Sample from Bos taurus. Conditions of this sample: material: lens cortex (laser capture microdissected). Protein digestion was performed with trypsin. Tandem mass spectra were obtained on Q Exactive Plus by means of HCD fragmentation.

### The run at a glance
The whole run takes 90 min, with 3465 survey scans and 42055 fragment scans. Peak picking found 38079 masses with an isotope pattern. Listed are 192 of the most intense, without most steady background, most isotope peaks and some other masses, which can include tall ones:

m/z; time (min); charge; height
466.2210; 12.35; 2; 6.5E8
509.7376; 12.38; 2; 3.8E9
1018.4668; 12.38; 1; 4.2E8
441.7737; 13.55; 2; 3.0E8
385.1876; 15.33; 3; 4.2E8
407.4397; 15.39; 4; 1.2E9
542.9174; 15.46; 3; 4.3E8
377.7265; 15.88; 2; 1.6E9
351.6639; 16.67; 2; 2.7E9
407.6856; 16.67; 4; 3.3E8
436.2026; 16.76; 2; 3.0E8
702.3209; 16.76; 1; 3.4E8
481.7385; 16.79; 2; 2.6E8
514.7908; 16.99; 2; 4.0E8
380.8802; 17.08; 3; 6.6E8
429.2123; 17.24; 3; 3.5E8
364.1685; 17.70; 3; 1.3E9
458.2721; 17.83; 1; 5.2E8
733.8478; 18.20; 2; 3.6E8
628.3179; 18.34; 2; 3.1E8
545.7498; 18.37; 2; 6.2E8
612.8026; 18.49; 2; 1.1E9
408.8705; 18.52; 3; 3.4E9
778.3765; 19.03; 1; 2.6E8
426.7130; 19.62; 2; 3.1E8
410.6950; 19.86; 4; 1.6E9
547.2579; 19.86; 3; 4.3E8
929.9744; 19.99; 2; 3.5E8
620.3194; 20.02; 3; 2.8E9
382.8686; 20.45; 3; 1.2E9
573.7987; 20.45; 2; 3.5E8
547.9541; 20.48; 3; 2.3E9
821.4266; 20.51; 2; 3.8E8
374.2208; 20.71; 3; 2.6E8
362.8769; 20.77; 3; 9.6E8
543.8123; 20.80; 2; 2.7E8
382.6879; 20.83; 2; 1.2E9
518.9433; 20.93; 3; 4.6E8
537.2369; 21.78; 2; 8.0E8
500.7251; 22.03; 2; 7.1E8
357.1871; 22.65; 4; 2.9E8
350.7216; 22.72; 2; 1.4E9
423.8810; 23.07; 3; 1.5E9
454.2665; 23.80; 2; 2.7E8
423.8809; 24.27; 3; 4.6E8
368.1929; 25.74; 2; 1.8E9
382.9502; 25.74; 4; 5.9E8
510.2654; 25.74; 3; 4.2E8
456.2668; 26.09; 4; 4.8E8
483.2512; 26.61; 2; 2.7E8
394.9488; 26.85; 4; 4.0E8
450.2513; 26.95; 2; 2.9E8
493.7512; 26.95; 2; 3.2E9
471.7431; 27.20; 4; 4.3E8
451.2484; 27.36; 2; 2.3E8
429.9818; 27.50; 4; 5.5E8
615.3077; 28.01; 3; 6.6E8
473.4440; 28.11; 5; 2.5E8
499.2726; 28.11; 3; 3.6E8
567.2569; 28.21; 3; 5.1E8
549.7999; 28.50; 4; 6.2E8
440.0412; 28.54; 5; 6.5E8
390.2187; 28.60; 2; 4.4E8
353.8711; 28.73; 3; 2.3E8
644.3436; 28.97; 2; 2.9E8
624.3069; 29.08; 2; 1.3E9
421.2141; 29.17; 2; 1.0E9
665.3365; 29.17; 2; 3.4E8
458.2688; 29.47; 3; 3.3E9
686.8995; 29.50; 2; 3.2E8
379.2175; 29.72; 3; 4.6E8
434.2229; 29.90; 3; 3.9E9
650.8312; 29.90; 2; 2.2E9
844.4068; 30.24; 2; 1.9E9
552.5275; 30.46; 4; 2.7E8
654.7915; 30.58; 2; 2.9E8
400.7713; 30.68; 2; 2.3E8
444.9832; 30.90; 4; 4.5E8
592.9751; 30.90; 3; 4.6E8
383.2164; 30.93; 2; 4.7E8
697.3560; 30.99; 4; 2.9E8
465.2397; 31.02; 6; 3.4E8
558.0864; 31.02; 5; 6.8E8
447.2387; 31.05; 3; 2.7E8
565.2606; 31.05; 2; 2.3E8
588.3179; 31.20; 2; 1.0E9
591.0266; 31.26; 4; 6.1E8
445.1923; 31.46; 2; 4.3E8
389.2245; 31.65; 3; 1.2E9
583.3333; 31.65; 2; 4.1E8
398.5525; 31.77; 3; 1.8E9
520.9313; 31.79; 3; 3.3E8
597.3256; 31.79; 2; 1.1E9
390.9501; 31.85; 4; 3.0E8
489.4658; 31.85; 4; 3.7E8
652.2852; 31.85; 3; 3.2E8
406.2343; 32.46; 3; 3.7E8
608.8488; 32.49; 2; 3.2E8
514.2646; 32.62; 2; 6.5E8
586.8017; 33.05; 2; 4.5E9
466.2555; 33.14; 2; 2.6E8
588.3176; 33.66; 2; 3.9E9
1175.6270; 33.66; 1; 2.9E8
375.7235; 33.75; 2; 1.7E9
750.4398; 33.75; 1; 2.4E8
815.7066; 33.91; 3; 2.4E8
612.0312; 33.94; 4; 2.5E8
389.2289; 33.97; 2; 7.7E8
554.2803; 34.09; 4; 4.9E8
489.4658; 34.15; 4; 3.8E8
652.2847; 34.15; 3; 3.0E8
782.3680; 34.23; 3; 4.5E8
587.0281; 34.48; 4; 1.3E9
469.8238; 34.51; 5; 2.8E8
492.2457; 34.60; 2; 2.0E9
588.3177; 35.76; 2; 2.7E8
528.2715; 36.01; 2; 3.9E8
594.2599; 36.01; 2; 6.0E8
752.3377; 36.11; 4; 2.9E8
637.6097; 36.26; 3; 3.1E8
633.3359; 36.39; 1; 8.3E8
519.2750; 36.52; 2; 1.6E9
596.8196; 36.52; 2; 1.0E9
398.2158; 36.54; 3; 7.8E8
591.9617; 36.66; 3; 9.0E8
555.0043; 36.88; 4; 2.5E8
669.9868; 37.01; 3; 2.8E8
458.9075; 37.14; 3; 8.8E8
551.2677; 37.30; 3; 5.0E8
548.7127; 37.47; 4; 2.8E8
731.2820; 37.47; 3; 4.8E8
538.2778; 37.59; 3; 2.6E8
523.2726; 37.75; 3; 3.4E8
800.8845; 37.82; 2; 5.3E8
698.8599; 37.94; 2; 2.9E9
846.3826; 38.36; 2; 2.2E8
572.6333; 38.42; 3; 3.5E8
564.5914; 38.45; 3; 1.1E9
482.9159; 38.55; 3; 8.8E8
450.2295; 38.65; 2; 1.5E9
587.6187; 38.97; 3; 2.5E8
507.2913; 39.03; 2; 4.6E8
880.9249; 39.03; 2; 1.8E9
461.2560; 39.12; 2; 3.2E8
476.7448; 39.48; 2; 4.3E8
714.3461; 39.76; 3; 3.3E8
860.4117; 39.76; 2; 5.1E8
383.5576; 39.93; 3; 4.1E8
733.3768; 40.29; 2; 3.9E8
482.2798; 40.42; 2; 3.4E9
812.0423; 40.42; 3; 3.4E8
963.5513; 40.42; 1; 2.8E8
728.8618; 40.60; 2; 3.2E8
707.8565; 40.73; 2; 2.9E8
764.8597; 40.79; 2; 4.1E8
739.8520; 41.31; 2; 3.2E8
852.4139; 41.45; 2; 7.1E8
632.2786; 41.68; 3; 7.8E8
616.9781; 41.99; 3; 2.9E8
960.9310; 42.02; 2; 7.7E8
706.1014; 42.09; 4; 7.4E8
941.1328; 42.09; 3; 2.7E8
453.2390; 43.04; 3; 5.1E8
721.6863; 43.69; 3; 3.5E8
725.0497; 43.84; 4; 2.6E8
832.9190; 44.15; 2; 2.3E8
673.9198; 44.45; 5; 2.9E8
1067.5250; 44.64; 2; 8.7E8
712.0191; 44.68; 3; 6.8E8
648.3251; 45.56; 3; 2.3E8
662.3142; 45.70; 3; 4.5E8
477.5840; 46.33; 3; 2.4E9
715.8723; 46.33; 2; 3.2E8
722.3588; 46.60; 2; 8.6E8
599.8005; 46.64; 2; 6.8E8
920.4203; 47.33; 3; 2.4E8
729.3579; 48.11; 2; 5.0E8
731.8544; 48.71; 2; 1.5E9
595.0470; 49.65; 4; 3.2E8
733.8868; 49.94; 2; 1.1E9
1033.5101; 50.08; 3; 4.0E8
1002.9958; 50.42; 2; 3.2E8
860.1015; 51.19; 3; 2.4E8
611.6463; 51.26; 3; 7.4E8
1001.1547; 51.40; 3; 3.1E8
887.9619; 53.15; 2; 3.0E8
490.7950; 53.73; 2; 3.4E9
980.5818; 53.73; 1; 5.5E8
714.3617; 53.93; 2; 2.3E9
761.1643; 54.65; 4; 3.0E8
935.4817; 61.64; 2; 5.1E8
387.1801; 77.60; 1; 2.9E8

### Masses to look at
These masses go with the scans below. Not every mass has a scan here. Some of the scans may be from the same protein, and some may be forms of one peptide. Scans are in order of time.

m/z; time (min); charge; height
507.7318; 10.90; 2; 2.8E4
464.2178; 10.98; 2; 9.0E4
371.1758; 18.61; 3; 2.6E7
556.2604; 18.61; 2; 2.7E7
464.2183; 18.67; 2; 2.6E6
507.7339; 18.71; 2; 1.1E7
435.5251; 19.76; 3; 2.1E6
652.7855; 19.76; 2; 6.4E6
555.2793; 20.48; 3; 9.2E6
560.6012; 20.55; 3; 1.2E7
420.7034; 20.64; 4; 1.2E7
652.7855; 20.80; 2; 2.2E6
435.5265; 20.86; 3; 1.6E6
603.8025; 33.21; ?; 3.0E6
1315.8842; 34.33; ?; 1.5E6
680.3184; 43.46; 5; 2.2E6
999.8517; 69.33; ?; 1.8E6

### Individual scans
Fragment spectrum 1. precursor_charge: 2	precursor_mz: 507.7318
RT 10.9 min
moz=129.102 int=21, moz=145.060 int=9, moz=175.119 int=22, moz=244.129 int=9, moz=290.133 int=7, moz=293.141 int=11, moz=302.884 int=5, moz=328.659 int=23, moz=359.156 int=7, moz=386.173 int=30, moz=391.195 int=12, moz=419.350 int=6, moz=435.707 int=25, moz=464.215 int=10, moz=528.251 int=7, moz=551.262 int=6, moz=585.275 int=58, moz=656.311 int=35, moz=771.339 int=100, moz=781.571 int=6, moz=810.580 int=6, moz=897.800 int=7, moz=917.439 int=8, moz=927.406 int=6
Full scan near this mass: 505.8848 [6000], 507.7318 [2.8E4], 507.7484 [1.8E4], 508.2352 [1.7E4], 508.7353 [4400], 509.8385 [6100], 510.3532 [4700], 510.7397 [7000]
Peak annotations:
* 175.12 = y1 +R
* 391.20 = y3 +SE
* 528.25 = y4 +H
* 585.28 = y5 +G
* 293.14 = y5^2
* 656.31 = y6 +A
* 328.66 = y6^2
* 771.34 = y7 +D
* 386.17 = y7^2
* 435.71 = y8^2 +V
* 464.22 = y9^2 +G
* 145.06 = b2 +SG
* 244.13 = b3 +V
* 359.16 = b4 +D
Candidates:
  SGVDAGHSER, secure, 99%
From: Alpha-crystallin A chain (CRYAA, P02470)

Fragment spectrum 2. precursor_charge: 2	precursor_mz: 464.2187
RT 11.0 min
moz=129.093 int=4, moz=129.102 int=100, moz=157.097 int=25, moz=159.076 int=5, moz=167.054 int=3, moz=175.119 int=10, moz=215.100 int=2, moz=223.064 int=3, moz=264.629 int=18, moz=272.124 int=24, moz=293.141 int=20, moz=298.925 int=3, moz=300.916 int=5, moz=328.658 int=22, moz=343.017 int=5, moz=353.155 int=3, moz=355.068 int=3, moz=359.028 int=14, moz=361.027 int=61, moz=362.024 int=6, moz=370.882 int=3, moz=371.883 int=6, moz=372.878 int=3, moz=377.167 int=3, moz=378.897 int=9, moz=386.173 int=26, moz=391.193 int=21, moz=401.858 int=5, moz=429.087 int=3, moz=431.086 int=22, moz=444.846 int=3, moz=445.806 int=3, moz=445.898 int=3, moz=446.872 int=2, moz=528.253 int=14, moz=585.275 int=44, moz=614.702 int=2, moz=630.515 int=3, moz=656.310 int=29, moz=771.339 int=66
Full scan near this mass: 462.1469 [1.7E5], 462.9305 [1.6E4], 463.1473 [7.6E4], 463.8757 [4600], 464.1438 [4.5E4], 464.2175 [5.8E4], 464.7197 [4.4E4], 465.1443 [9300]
Against scan 1, this peptide measures about 87.03 Da lighter. Recurring here: that scan's y3, y4, y5, y5^2, y6, y6^2, y7 and y7^2. Shifted by that mass: scan 1's b3 to 157.10 (b2 here), b4 to 272.12 (b3 here).
Peak annotations:
* 175.12 = y1 +R
* 391.19 = y3 +SE
* 528.25 = y4 +H
* 264.63 = y4^2
* 585.28 = y5 +G
* 293.14 = y5^2
* 656.31 = y6 +A
* 328.66 = y6^2
* 771.34 = y7 +D
* 386.17 = y7^2
* 157.10 = b2 +GV
* 272.12 = b3 +D
* 129.10 = a2
* 353.16 = internal-AGHS
Candidates:
  GVDAGHSER, secure, 99%
From: Alpha-crystallin A chain (CRYAA, P02470)

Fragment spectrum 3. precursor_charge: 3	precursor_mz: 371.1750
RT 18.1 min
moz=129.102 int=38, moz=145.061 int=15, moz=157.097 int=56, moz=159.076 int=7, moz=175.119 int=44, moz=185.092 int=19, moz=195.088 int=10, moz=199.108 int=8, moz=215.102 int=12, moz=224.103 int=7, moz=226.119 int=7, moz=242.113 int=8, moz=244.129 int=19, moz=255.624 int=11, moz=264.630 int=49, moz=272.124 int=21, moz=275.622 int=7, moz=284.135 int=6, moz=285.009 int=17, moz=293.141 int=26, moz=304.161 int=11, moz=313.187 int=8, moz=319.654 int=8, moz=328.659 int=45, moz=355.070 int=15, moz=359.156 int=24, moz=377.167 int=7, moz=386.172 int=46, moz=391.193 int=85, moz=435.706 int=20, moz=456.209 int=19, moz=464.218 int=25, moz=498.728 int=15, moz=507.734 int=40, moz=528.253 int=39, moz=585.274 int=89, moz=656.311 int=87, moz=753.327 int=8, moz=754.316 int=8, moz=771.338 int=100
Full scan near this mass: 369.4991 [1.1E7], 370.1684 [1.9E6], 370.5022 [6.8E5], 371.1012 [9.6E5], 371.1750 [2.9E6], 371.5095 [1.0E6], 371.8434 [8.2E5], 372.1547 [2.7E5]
Relative to scan 1, the neutral mass is about 97.05 Da heavier. The peaks in common include that scan's y5, y5^2, y6, y6^2, y7, y7^2, y8^2 and y9^2. Shifted by that mass: scan 1's b2 to 242.11 (b3 here), b4 to 456.21 (b5 here).
Peak annotations:
* 175.12 = y1 +R
* 304.16 = y2 +E
* 391.19 = y3 +S
* 528.25 = y4 +H
* 264.63 = y4^2
* 585.27 = y5 +G
* 293.14 = y5^2
* 656.31 = y6 +A
* 328.66 = y6^2
* 771.34 = y7 +D
* 386.17 = y7^2
* 435.71 = y8^2 +V
* 464.22 = y9^2 +G
* 507.73 = y10^2 +S
* 185.09 = b2 +PS
* 242.11 = b3 +G
* 456.21 = b5 +VD
* 255.62 = y4-18^2
* 284.14 = y5-18^2
* 319.65 = y6-18^2
* 753.33 = y7-18
* 754.32 = y7-17
* 377.17 = y7-18^2
* 498.73 = y10-18^2
* 224.10 = b3-18
* 157.10 = a2
* 145.06 = internal-SG
* 195.09 = internal-GH
* 215.10 = internal-VD
* 226.12 = internal-SGV-18
* 244.13 = internal-SGV
* 272.12 = internal-GVD
* 359.16 = internal-SGVD
Candidates:
  PSGVDAGHSER, secure, 99%
From: Alpha-crystallin A chain (CRYAA, P02470)

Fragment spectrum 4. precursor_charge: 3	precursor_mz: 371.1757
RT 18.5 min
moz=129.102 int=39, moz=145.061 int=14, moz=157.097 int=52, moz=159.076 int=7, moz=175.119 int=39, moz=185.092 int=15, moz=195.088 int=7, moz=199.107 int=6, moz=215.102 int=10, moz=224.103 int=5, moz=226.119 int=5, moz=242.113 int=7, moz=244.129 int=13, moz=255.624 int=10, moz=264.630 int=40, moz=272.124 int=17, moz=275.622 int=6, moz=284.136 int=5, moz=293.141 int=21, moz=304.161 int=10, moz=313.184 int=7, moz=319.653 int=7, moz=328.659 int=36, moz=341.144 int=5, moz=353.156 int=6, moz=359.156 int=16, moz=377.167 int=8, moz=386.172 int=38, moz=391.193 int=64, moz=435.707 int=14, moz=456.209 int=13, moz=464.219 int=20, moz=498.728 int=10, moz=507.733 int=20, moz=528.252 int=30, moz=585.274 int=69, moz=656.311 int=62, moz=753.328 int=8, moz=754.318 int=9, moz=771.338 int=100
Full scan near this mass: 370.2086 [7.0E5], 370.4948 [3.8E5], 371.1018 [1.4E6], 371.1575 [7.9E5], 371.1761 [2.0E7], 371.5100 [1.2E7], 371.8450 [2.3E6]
The same precursor as scan 3 and at about the same time. Recurring here: that scan's y5^2, y6, y6^2, y7, y7^2, y8^2, y9^2 and y10^2.
Peak annotations:
* 175.12 = y1 +R
* 304.16 = y2 +E
* 391.19 = y3 +S
* 528.25 = y4 +H
* 264.63 = y4^2
* 585.27 = y5 +G
* 293.14 = y5^2
* 656.31 = y6 +A
* 328.66 = y6^2
* 771.34 = y7 +D
* 386.17 = y7^2
* 435.71 = y8^2 +V
* 464.22 = y9^2 +G
* 507.73 = y10^2 +S
* 185.09 = b2 +PS
* 242.11 = b3 +G
* 456.21 = b5 +VD
* 255.62 = y4-18^2
* 284.14 = y5-18^2
* 319.65 = y6-18^2
* 753.33 = y7-18
* 754.32 = y7-17
* 377.17 = y7-18^2
* 498.73 = y10-18^2
* 224.10 = b3-18
* 157.10 = a2
* 145.06 = internal-SG
* 195.09 = internal-GH
* 215.10 = internal-VD
* 226.12 = internal-SGV-18
* 244.13 = internal-SGV
* 272.12 = internal-GVD
* 353.16 = internal-AGHS
* 359.16 = internal-SGVD
Candidates:
  PSGVDAGHSER, secure, 99%
From: Alpha-crystallin A chain (CRYAA, P02470)

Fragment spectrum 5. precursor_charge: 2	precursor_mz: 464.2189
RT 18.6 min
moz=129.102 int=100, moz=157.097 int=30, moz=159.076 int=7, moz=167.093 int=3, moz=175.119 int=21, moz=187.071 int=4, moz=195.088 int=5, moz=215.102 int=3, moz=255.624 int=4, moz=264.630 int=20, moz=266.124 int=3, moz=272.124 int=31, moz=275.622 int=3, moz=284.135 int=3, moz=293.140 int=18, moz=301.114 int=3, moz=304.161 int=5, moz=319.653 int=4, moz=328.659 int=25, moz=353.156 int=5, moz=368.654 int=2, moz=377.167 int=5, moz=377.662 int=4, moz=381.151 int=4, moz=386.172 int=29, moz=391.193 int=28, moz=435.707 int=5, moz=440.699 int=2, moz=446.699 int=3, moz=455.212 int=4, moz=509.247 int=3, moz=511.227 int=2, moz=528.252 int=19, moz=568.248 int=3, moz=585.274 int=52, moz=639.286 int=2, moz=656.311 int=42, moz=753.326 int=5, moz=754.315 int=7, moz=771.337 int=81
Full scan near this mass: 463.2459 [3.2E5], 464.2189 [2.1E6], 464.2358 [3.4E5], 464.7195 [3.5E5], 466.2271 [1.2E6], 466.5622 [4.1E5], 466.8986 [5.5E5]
The same precursor as scan 2, but 8 min later. The peaks in common include scan 2's y4, y4^2, y5, y5^2, y6, y6^2, y7 and y7^2.
Peak annotations:
* 175.12 = y1 +R
* 304.16 = y2 +E
* 391.19 = y3 +S
* 528.25 = y4 +H
* 264.63 = y4^2
* 585.27 = y5 +G
* 293.14 = y5^2
* 656.31 = y6 +A
* 328.66 = y6^2
* 771.34 = y7 +D
* 386.17 = y7^2
* 435.71 = y8^2 +V
* 157.10 = b2 +GV
* 272.12 = b3 +D
* 511.23 = y4-17
* 255.62 = y4-18^2
* 568.25 = y5-17
* 284.14 = y5-18^2
* 639.29 = y6-17
* 319.65 = y6-18^2
* 754.32 = y7-17
* 377.66 = y7-17^2
* 129.10 = a2
* 455.21 = prec-18^2
* 159.08 = internal-DA-28
* 167.09 = internal-GH-28
* 187.07 = internal-DA
* 195.09 = internal-GH
* 215.10 = internal-VD
* 266.12 = internal-AGH
* 353.16 = internal-AGHS
* 381.15 = internal-DAGH
Candidates:
  GVDAGHSER, secure, 99%
From: Alpha-crystallin A chain (CRYAA, P02470)

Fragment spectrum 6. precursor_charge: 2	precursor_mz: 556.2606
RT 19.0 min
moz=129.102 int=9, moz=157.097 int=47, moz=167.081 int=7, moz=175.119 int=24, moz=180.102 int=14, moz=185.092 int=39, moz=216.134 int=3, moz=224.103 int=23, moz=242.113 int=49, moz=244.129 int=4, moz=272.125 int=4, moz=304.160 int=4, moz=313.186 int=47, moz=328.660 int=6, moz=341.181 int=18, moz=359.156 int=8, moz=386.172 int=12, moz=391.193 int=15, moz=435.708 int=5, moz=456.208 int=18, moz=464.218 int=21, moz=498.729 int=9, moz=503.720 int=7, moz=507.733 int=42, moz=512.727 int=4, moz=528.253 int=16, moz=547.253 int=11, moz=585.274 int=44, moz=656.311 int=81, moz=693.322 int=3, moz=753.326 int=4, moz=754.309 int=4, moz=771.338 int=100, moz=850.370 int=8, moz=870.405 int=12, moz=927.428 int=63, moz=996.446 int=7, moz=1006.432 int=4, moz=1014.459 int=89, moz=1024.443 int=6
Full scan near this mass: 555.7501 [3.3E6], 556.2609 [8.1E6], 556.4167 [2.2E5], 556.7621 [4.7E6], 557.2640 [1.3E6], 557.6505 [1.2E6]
The same neutral mass as scan 4, in a different charge state. Shared peaks include scan 4's y5, y6, y6^2, y7, y7^2, y8^2, y9^2 and y10^2.
Peak annotations:
* 175.12 = y1 +R
* 304.16 = y2 +E
* 391.19 = y3 +S
* 528.25 = y4 +H
* 585.27 = y5 +G
* 656.31 = y6 +A
* 328.66 = y6^2
* 771.34 = y7 +D
* 386.17 = y7^2
* 870.41 = y8 +V
* 435.71 = y8^2
* 927.43 = y9 +G
* 464.22 = y9^2
* 1014.46 = y10 +S
* 507.73 = y10^2
* 185.09 = b2 +PS
* 242.11 = b3 +G
* 341.18 = b4 +V
* 456.21 = b5 +D
* 753.33 = y7-18
* 754.31 = y7-17
* 996.45 = y10-18
* 498.73 = y10-18^2
* 167.08 = b2-18
* 224.10 = b3-18
* 157.10 = a2
* 313.19 = a4
* 547.25 = prec-18^2
* 244.13 = internal-SGV
* 272.13 = internal-GVD
* 359.16 = internal-SGVD
Candidates:
  PSGVDAGHSER, secure, 99%
From: Alpha-crystallin A chain (CRYAA, P02470)

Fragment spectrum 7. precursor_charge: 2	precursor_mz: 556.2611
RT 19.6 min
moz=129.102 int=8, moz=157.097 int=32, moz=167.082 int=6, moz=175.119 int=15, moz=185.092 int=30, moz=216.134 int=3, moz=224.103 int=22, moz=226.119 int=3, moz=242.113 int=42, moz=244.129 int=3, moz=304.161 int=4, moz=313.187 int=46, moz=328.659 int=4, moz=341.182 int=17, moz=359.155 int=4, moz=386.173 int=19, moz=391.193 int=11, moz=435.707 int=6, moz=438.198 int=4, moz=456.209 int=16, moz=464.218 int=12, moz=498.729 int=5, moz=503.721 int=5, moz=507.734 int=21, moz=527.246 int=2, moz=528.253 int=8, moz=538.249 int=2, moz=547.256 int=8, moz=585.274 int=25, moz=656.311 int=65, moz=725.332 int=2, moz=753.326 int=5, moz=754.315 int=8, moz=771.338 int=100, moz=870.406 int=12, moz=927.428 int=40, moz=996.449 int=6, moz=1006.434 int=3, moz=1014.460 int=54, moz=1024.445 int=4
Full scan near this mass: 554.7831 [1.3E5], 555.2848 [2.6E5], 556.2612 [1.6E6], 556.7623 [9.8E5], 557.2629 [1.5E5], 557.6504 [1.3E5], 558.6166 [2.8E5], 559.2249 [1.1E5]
Same precursor as scan 6. Recurring here: scan 6's y7, y7^2, y8, y8^2, y9, y9^2, y10 and y10^2.
Peak annotations:
* 175.12 = y1 +R
* 304.16 = y2 +E
* 391.19 = y3 +S
* 528.25 = y4 +H
* 585.27 = y5 +G
* 656.31 = y6 +A
* 328.66 = y6^2
* 771.34 = y7 +D
* 386.17 = y7^2
* 870.41 = y8 +V
* 435.71 = y8^2
* 927.43 = y9 +G
* 464.22 = y9^2
* 1014.46 = y10 +S
* 507.73 = y10^2
* 185.09 = b2 +PS
* 242.11 = b3 +G
* 341.18 = b4 +V
* 456.21 = b5 +D
* 527.25 = b6 +A
* 753.33 = y7-18
* 754.32 = y7-17
* 996.45 = y10-18
* 498.73 = y10-18^2
* 167.08 = b2-18
* 224.10 = b3-18
* 438.20 = b5-18
* 157.10 = a2
* 313.19 = a4
* 547.26 = prec-18^2
* 226.12 = internal-SGV-18
* 244.13 = internal-SGV
* 359.16 = internal-SGVD
Candidates:
  PSGVDAGHSER, secure, 99%
From: Alpha-crystallin A chain (CRYAA, P02470)

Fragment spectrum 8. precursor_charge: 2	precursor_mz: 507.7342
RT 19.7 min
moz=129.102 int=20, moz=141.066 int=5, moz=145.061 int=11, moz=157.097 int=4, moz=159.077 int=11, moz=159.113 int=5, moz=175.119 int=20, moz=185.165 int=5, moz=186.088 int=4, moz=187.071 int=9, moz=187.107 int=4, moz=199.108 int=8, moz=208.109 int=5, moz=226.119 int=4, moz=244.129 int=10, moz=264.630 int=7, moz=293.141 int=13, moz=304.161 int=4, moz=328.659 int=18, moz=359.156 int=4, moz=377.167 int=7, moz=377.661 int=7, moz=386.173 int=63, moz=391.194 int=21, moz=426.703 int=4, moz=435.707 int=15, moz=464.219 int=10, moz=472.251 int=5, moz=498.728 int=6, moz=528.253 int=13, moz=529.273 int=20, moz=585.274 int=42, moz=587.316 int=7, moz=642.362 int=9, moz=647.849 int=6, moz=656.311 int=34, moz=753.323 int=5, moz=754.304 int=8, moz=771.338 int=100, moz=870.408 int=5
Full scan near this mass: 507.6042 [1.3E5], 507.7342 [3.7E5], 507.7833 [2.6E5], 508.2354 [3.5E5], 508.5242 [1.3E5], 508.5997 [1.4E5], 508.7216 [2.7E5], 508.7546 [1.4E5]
Same precursor as scan 1, but 9 min later. The peaks in common include that scan's y5, y5^2, y6, y6^2, y7, y7^2, y8^2 and y9^2.
Peak annotations:
* 175.12 = y1 +R
* 304.16 = y2 +E
* 391.19 = y3 +S
* 528.25 = y4 +H
* 585.27 = y5 +G
* 293.14 = y5^2
* 656.31 = y6 +A
* 328.66 = y6^2
* 771.34 = y7 +D
* 386.17 = y7^2
* 870.41 = y8 +V
* 435.71 = y8^2
* 464.22 = y9^2 +G
* 145.06 = b2 +SG
* 244.13 = b3 +V
* 359.16 = b4 +D
* 753.32 = y7-18
* 377.17 = y7-18^2
* 377.66 = y7-17^2
* 426.70 = y8-18^2
* 226.12 = b3-18
* 498.73 = prec-18^2
* 129.10 = internal-GV-28
* 157.10 = internal-GV
* 159.08 = internal-DA-28
* 187.07 = internal-DA
Candidates:
  SGVDAGHSER, secure, 99%
From: Alpha-crystallin A chain (CRYAA, P02470)

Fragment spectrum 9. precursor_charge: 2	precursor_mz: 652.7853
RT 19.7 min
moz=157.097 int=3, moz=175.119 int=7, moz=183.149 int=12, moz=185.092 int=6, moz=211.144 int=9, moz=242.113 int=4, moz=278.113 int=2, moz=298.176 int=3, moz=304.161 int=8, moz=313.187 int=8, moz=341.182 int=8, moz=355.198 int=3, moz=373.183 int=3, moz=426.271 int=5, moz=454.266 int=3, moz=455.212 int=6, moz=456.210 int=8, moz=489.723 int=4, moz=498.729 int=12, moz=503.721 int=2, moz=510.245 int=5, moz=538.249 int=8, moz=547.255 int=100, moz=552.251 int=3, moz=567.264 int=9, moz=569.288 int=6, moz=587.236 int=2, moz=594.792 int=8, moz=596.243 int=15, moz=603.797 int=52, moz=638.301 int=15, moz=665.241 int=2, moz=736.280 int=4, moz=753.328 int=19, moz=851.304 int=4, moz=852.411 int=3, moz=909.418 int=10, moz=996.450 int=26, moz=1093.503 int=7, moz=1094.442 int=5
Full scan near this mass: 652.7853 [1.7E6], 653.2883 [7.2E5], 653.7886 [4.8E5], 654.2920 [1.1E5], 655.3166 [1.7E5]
Peak annotations:
* 175.12 = y1 +R
* 304.16 = y2 +E
* 665.24 = y5 +GHS(+79.97)
* 736.28 = y6 +A
* 851.30 = y7 +D
* 596.24 = y11^2
* 211.14 = b2 +IP
* 298.18 = b3 +S
* 355.20 = b4 +G
* 454.27 = b5 +V
* 569.29 = b6 +D
* 373.18 = y3-98
* 510.25 = y4-98
* 567.26 = y5-98
* 638.30 = y6-98
* 753.33 = y7-98
* 909.42 = y9-98
* 455.21 = y9-98^2
* 996.45 = y10-98
* 498.73 = y10-98^2
* 1093.50 = y11-98
* 547.26 = y11-98^2
* 587.24 = y11-18^2
* 183.15 = a2
* 426.27 = a5
* 603.80 = prec-98^2
* 157.10 = internal-GV
* 185.09 = internal-PS
* 242.11 = internal-PSG
* 341.18 = internal-PSGV
* 456.21 = internal-PSGVD
Candidates:
  IPSGVDAGHS(+79.97)ER, secure, 99%
From: Alpha-crystallin A chain (CRYAA, P02470)

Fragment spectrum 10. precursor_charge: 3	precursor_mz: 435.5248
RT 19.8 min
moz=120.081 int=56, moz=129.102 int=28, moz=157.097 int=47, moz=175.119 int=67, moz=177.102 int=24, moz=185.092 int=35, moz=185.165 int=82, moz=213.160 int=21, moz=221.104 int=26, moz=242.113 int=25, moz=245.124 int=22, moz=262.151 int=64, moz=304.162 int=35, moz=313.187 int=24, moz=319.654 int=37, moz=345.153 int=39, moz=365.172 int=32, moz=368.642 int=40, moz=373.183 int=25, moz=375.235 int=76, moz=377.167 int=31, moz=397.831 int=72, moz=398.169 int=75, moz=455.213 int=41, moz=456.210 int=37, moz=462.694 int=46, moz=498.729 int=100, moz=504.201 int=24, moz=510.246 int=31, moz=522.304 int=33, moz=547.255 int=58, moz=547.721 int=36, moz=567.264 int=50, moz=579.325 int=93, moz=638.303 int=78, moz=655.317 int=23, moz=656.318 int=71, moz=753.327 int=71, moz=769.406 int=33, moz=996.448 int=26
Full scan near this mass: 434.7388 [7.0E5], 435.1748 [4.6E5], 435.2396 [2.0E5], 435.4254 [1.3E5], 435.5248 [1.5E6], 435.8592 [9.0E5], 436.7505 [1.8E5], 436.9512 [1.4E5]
Peak annotations:
* 175.12 = y1 +R
* 304.16 = y2 +E
* 368.64 = y6^2
* 504.20 = y9^2 +GVD
* 547.72 = y10^2 +S
* 397.83 = y11^3 +P
* 373.18 = y3-98
* 510.25 = y4-98
* 567.26 = y5-98
* 638.30 = y6-98
* 319.65 = y6-98^2
* 753.33 = y7-98
* 377.17 = y7-98^2
* 455.21 = y9-98^2
* 996.45 = y10-98
* 498.73 = y10-98^2
* 547.26 = y11-98^2
* 129.10 = internal-GV-28
* 157.10 = internal-GV
* 185.09 = internal-PS
* 242.11 = internal-PSG
* 456.21 = internal-PSGVD
* 398.17 = y11^3 iso1
Candidates:
  IPSGVDAGHS(+79.97)ER, secure, 99%
From: Alpha-crystallin A chain (CRYAA, P02470)

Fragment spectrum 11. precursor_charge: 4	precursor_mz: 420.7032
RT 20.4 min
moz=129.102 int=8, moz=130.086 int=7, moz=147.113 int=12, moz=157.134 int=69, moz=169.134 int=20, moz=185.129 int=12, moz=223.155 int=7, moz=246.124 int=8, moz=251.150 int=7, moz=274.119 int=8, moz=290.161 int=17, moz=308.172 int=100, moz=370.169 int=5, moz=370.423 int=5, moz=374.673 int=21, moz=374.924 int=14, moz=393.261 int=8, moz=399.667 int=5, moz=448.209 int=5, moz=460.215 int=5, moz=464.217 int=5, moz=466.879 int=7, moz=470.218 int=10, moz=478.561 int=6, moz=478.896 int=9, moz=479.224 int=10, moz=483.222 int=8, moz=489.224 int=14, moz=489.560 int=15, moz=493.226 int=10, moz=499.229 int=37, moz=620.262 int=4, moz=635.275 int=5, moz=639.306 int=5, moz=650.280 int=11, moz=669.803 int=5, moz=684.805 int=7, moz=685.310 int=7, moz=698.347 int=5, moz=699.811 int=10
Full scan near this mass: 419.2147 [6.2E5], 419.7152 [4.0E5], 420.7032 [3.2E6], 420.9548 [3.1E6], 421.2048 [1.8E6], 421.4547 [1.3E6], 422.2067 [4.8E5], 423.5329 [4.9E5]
Peak annotations: nothing assigned
Candidates: not identified

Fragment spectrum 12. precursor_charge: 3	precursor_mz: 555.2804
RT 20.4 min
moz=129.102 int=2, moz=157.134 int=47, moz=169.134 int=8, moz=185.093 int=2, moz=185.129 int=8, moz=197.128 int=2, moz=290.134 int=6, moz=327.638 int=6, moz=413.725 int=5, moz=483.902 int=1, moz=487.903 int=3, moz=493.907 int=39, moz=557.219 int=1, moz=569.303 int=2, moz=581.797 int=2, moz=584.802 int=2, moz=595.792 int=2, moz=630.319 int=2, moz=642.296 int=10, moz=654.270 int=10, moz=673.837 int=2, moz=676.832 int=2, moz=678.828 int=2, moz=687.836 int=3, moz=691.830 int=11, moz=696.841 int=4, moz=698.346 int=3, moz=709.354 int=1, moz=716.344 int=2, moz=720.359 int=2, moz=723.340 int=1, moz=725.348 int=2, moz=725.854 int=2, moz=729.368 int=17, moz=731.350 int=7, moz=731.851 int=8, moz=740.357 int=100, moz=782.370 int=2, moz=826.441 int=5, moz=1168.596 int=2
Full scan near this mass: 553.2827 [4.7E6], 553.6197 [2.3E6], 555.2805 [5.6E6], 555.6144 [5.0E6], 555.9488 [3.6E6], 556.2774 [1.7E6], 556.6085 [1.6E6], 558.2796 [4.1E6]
Peak annotations: nothing assigned
Candidates: no peptide assigned

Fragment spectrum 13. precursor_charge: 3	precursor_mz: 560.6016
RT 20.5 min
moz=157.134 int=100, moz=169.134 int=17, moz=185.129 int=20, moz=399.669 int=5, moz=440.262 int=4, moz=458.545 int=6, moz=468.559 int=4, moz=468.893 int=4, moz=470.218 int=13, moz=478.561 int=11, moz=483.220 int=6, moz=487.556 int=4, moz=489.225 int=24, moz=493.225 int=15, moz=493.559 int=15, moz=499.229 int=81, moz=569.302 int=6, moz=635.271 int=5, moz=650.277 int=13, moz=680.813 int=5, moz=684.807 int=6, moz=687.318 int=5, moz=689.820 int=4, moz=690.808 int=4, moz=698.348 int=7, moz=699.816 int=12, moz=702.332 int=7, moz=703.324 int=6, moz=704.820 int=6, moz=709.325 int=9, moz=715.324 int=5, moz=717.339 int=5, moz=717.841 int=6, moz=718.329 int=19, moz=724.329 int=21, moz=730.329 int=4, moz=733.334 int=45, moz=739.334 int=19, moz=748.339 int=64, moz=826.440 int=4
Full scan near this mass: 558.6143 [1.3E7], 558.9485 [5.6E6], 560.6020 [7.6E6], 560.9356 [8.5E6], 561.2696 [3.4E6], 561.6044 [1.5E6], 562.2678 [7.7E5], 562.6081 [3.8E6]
Peak annotations:
* 650.28 = y12^2
* 699.82 = y13^2 +V
* 748.34 = y14^2 +P
* 499.23 = y14^3
* 185.13 = b2 +AI
* 690.81 = y13-18^2
* 739.33 = y14-18^2
* 687.32 = b13-17^2
* 157.13 = a2
* 440.26 = internal-PVSR
* 569.30 = internal-PVSRE
Candidates:
  AIPVSREEKPSSAPSS plus a calcium ion in place of two protons (+37.947 Da), site not determined, uncertain, 40%
From: Alpha-crystallin A chain (CRYAA, P02470), if the peptide is right

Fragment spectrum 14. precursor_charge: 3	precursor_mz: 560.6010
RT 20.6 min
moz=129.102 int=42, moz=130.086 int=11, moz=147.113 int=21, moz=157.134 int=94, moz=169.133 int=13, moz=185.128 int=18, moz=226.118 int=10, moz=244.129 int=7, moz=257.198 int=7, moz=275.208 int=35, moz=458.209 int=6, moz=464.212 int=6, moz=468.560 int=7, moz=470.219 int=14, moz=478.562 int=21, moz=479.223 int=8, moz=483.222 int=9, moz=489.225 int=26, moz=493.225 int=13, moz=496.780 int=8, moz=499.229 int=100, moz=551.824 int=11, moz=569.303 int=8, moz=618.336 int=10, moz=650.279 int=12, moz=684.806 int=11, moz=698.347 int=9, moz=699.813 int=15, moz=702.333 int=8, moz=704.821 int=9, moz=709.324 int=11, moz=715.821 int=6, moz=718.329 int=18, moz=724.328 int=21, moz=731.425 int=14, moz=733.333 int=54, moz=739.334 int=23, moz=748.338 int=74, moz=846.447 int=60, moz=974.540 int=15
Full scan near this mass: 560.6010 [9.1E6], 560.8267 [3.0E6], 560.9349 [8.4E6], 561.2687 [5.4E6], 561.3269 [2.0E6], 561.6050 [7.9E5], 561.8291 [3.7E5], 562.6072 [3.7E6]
Peak annotations:
* 650.28 = y12^2
* 699.81 = y13^2 +V
* 748.34 = y14^2 +P
* 499.23 = y14^3
* 185.13 = b2 +AI
* 739.33 = y14-18^2
* 157.13 = a2
Candidates:
  AIPVSREEKPSSAPSS plus a calcium ion in place of two protons (+37.947 Da), site not determined, uncertain, 40%
From: Alpha-crystallin A chain (CRYAA, P02470), if the peptide is right

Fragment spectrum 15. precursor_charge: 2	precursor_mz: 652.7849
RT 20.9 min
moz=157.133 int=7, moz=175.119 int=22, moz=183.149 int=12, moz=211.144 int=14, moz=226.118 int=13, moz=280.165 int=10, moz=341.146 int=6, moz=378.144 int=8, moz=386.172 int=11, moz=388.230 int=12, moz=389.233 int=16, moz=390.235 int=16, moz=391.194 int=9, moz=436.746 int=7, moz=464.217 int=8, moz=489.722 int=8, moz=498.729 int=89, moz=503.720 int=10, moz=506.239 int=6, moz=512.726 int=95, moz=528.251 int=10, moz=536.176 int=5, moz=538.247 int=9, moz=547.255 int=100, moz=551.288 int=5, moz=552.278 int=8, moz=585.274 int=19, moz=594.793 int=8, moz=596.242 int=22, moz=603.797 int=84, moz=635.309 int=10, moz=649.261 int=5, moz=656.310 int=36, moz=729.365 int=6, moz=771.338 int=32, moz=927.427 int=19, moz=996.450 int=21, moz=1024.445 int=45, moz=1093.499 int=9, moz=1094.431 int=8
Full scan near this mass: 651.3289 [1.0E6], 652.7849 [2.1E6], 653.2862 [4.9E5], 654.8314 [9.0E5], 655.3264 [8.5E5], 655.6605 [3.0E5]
Same precursor as scan 9. A modification may sit on another residue here, which would move the fragments between the two sites. Shared peaks include scan 9's b2, y1 and y11^2.
Peak annotations:
* 175.12 = y1 +R
* 391.19 = y3 +SE
* 528.25 = y4 +H
* 585.27 = y5 +G
* 656.31 = y6 +A
* 771.34 = y7 +D
* 386.17 = y7^2
* 927.43 = y9 +GV
* 464.22 = y9^2
* 1094.43 = y10 +S(+79.97)
* 596.24 = y11^2 +P
* 211.14 = b2 +IP
* 378.14 = b3 +S(+79.97)
* 649.26 = b6 +GVD
* 996.45 = y10-98
* 498.73 = y10-98^2
* 1093.50 = y11-98
* 547.26 = y11-98^2
* 280.17 = b3-98
* 551.29 = b6-98
* 183.15 = a2
* 603.80 = prec-98^2
* 536.18 = internal-PS(+79.97)GVD
Candidates:
  IPS(+79.97)GVDAGHSER, secure, 99%
From: Alpha-crystallin A chain (CRYAA, P02470)

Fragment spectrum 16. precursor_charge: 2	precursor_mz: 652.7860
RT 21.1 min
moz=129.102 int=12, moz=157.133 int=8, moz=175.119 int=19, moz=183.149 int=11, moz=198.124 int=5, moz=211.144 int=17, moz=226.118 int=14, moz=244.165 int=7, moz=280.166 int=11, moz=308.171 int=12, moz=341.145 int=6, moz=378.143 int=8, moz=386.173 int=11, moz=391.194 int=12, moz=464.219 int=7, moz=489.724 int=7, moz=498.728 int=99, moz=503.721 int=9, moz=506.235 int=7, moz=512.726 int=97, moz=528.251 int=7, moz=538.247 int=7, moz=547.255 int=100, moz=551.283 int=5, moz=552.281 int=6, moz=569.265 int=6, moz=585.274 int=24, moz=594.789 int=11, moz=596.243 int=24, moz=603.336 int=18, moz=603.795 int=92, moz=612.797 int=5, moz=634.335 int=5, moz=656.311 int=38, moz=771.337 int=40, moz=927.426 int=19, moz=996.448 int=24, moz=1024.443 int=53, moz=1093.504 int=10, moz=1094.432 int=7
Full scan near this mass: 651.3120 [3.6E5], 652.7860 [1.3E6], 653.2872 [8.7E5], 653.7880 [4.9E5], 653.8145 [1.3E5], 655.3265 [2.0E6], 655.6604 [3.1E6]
The same precursor as scan 9. A modification may sit on another residue here, which would move the fragments between the two sites. Recurring here: scan 9's b2, y1 and y11^2.
Peak annotations:
* 175.12 = y1 +R
* 391.19 = y3 +SE
* 528.25 = y4 +H
* 585.27 = y5 +G
* 656.31 = y6 +A
* 771.34 = y7 +D
* 386.17 = y7^2
* 927.43 = y9 +GV
* 464.22 = y9^2
* 1094.43 = y10 +S(+79.97)
* 596.24 = y11^2 +P
* 211.14 = b2 +IP
* 378.14 = b3 +S(+79.97)
* 996.45 = y10-98
* 498.73 = y10-98^2
* 1093.50 = y11-98
* 547.26 = y11-98^2
* 280.17 = b3-98
* 551.28 = b6-98
* 183.15 = a2
* 603.80 = prec-98^2
Candidates:
  IPS(+79.97)GVDAGHSER, secure, 99%
From: Alpha-crystallin A chain (CRYAA, P02470)

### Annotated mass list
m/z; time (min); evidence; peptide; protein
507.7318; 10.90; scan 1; SGVDAGHSER; CRYAA
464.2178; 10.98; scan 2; GVDAGHSER; CRYAA
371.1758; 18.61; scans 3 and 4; PSGVDAGHSER; CRYAA
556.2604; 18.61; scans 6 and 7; PSGVDAGHSER; CRYAA
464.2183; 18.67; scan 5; GVDAGHSER; CRYAA
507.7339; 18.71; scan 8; SGVDAGHSER; CRYAA
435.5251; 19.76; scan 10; IPSGVDAGHS(+79.97)ER; CRYAA
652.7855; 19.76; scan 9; IPSGVDAGHS(+79.97)ER; CRYAA
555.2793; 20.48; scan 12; unassigned; -
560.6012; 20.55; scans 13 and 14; AIPVSREEKPSSAPSS, carrying a calcium ion in place of two protons (+37.947 Da) at an undetermined site (only a guess); CRYAA, if the peptide is right
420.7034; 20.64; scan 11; unassigned; -
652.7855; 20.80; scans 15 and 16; IPS(+79.97)GVDAGHSER; CRYAA
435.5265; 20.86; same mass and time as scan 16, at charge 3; IPS(+79.97)GVDAGHSER; CRYAA
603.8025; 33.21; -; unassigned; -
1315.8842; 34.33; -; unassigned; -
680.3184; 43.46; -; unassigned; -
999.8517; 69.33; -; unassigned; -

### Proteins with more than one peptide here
- Scans 1, 2, 3, 4, 5, 6, 7, 8, 9, 10, 15 and 16: 4 peptides of Alpha-crystallin A chain (CRYAA, P02470). These scans cover residues 146-157 of its 173 residues. Scans 13 and 14 may belong here too.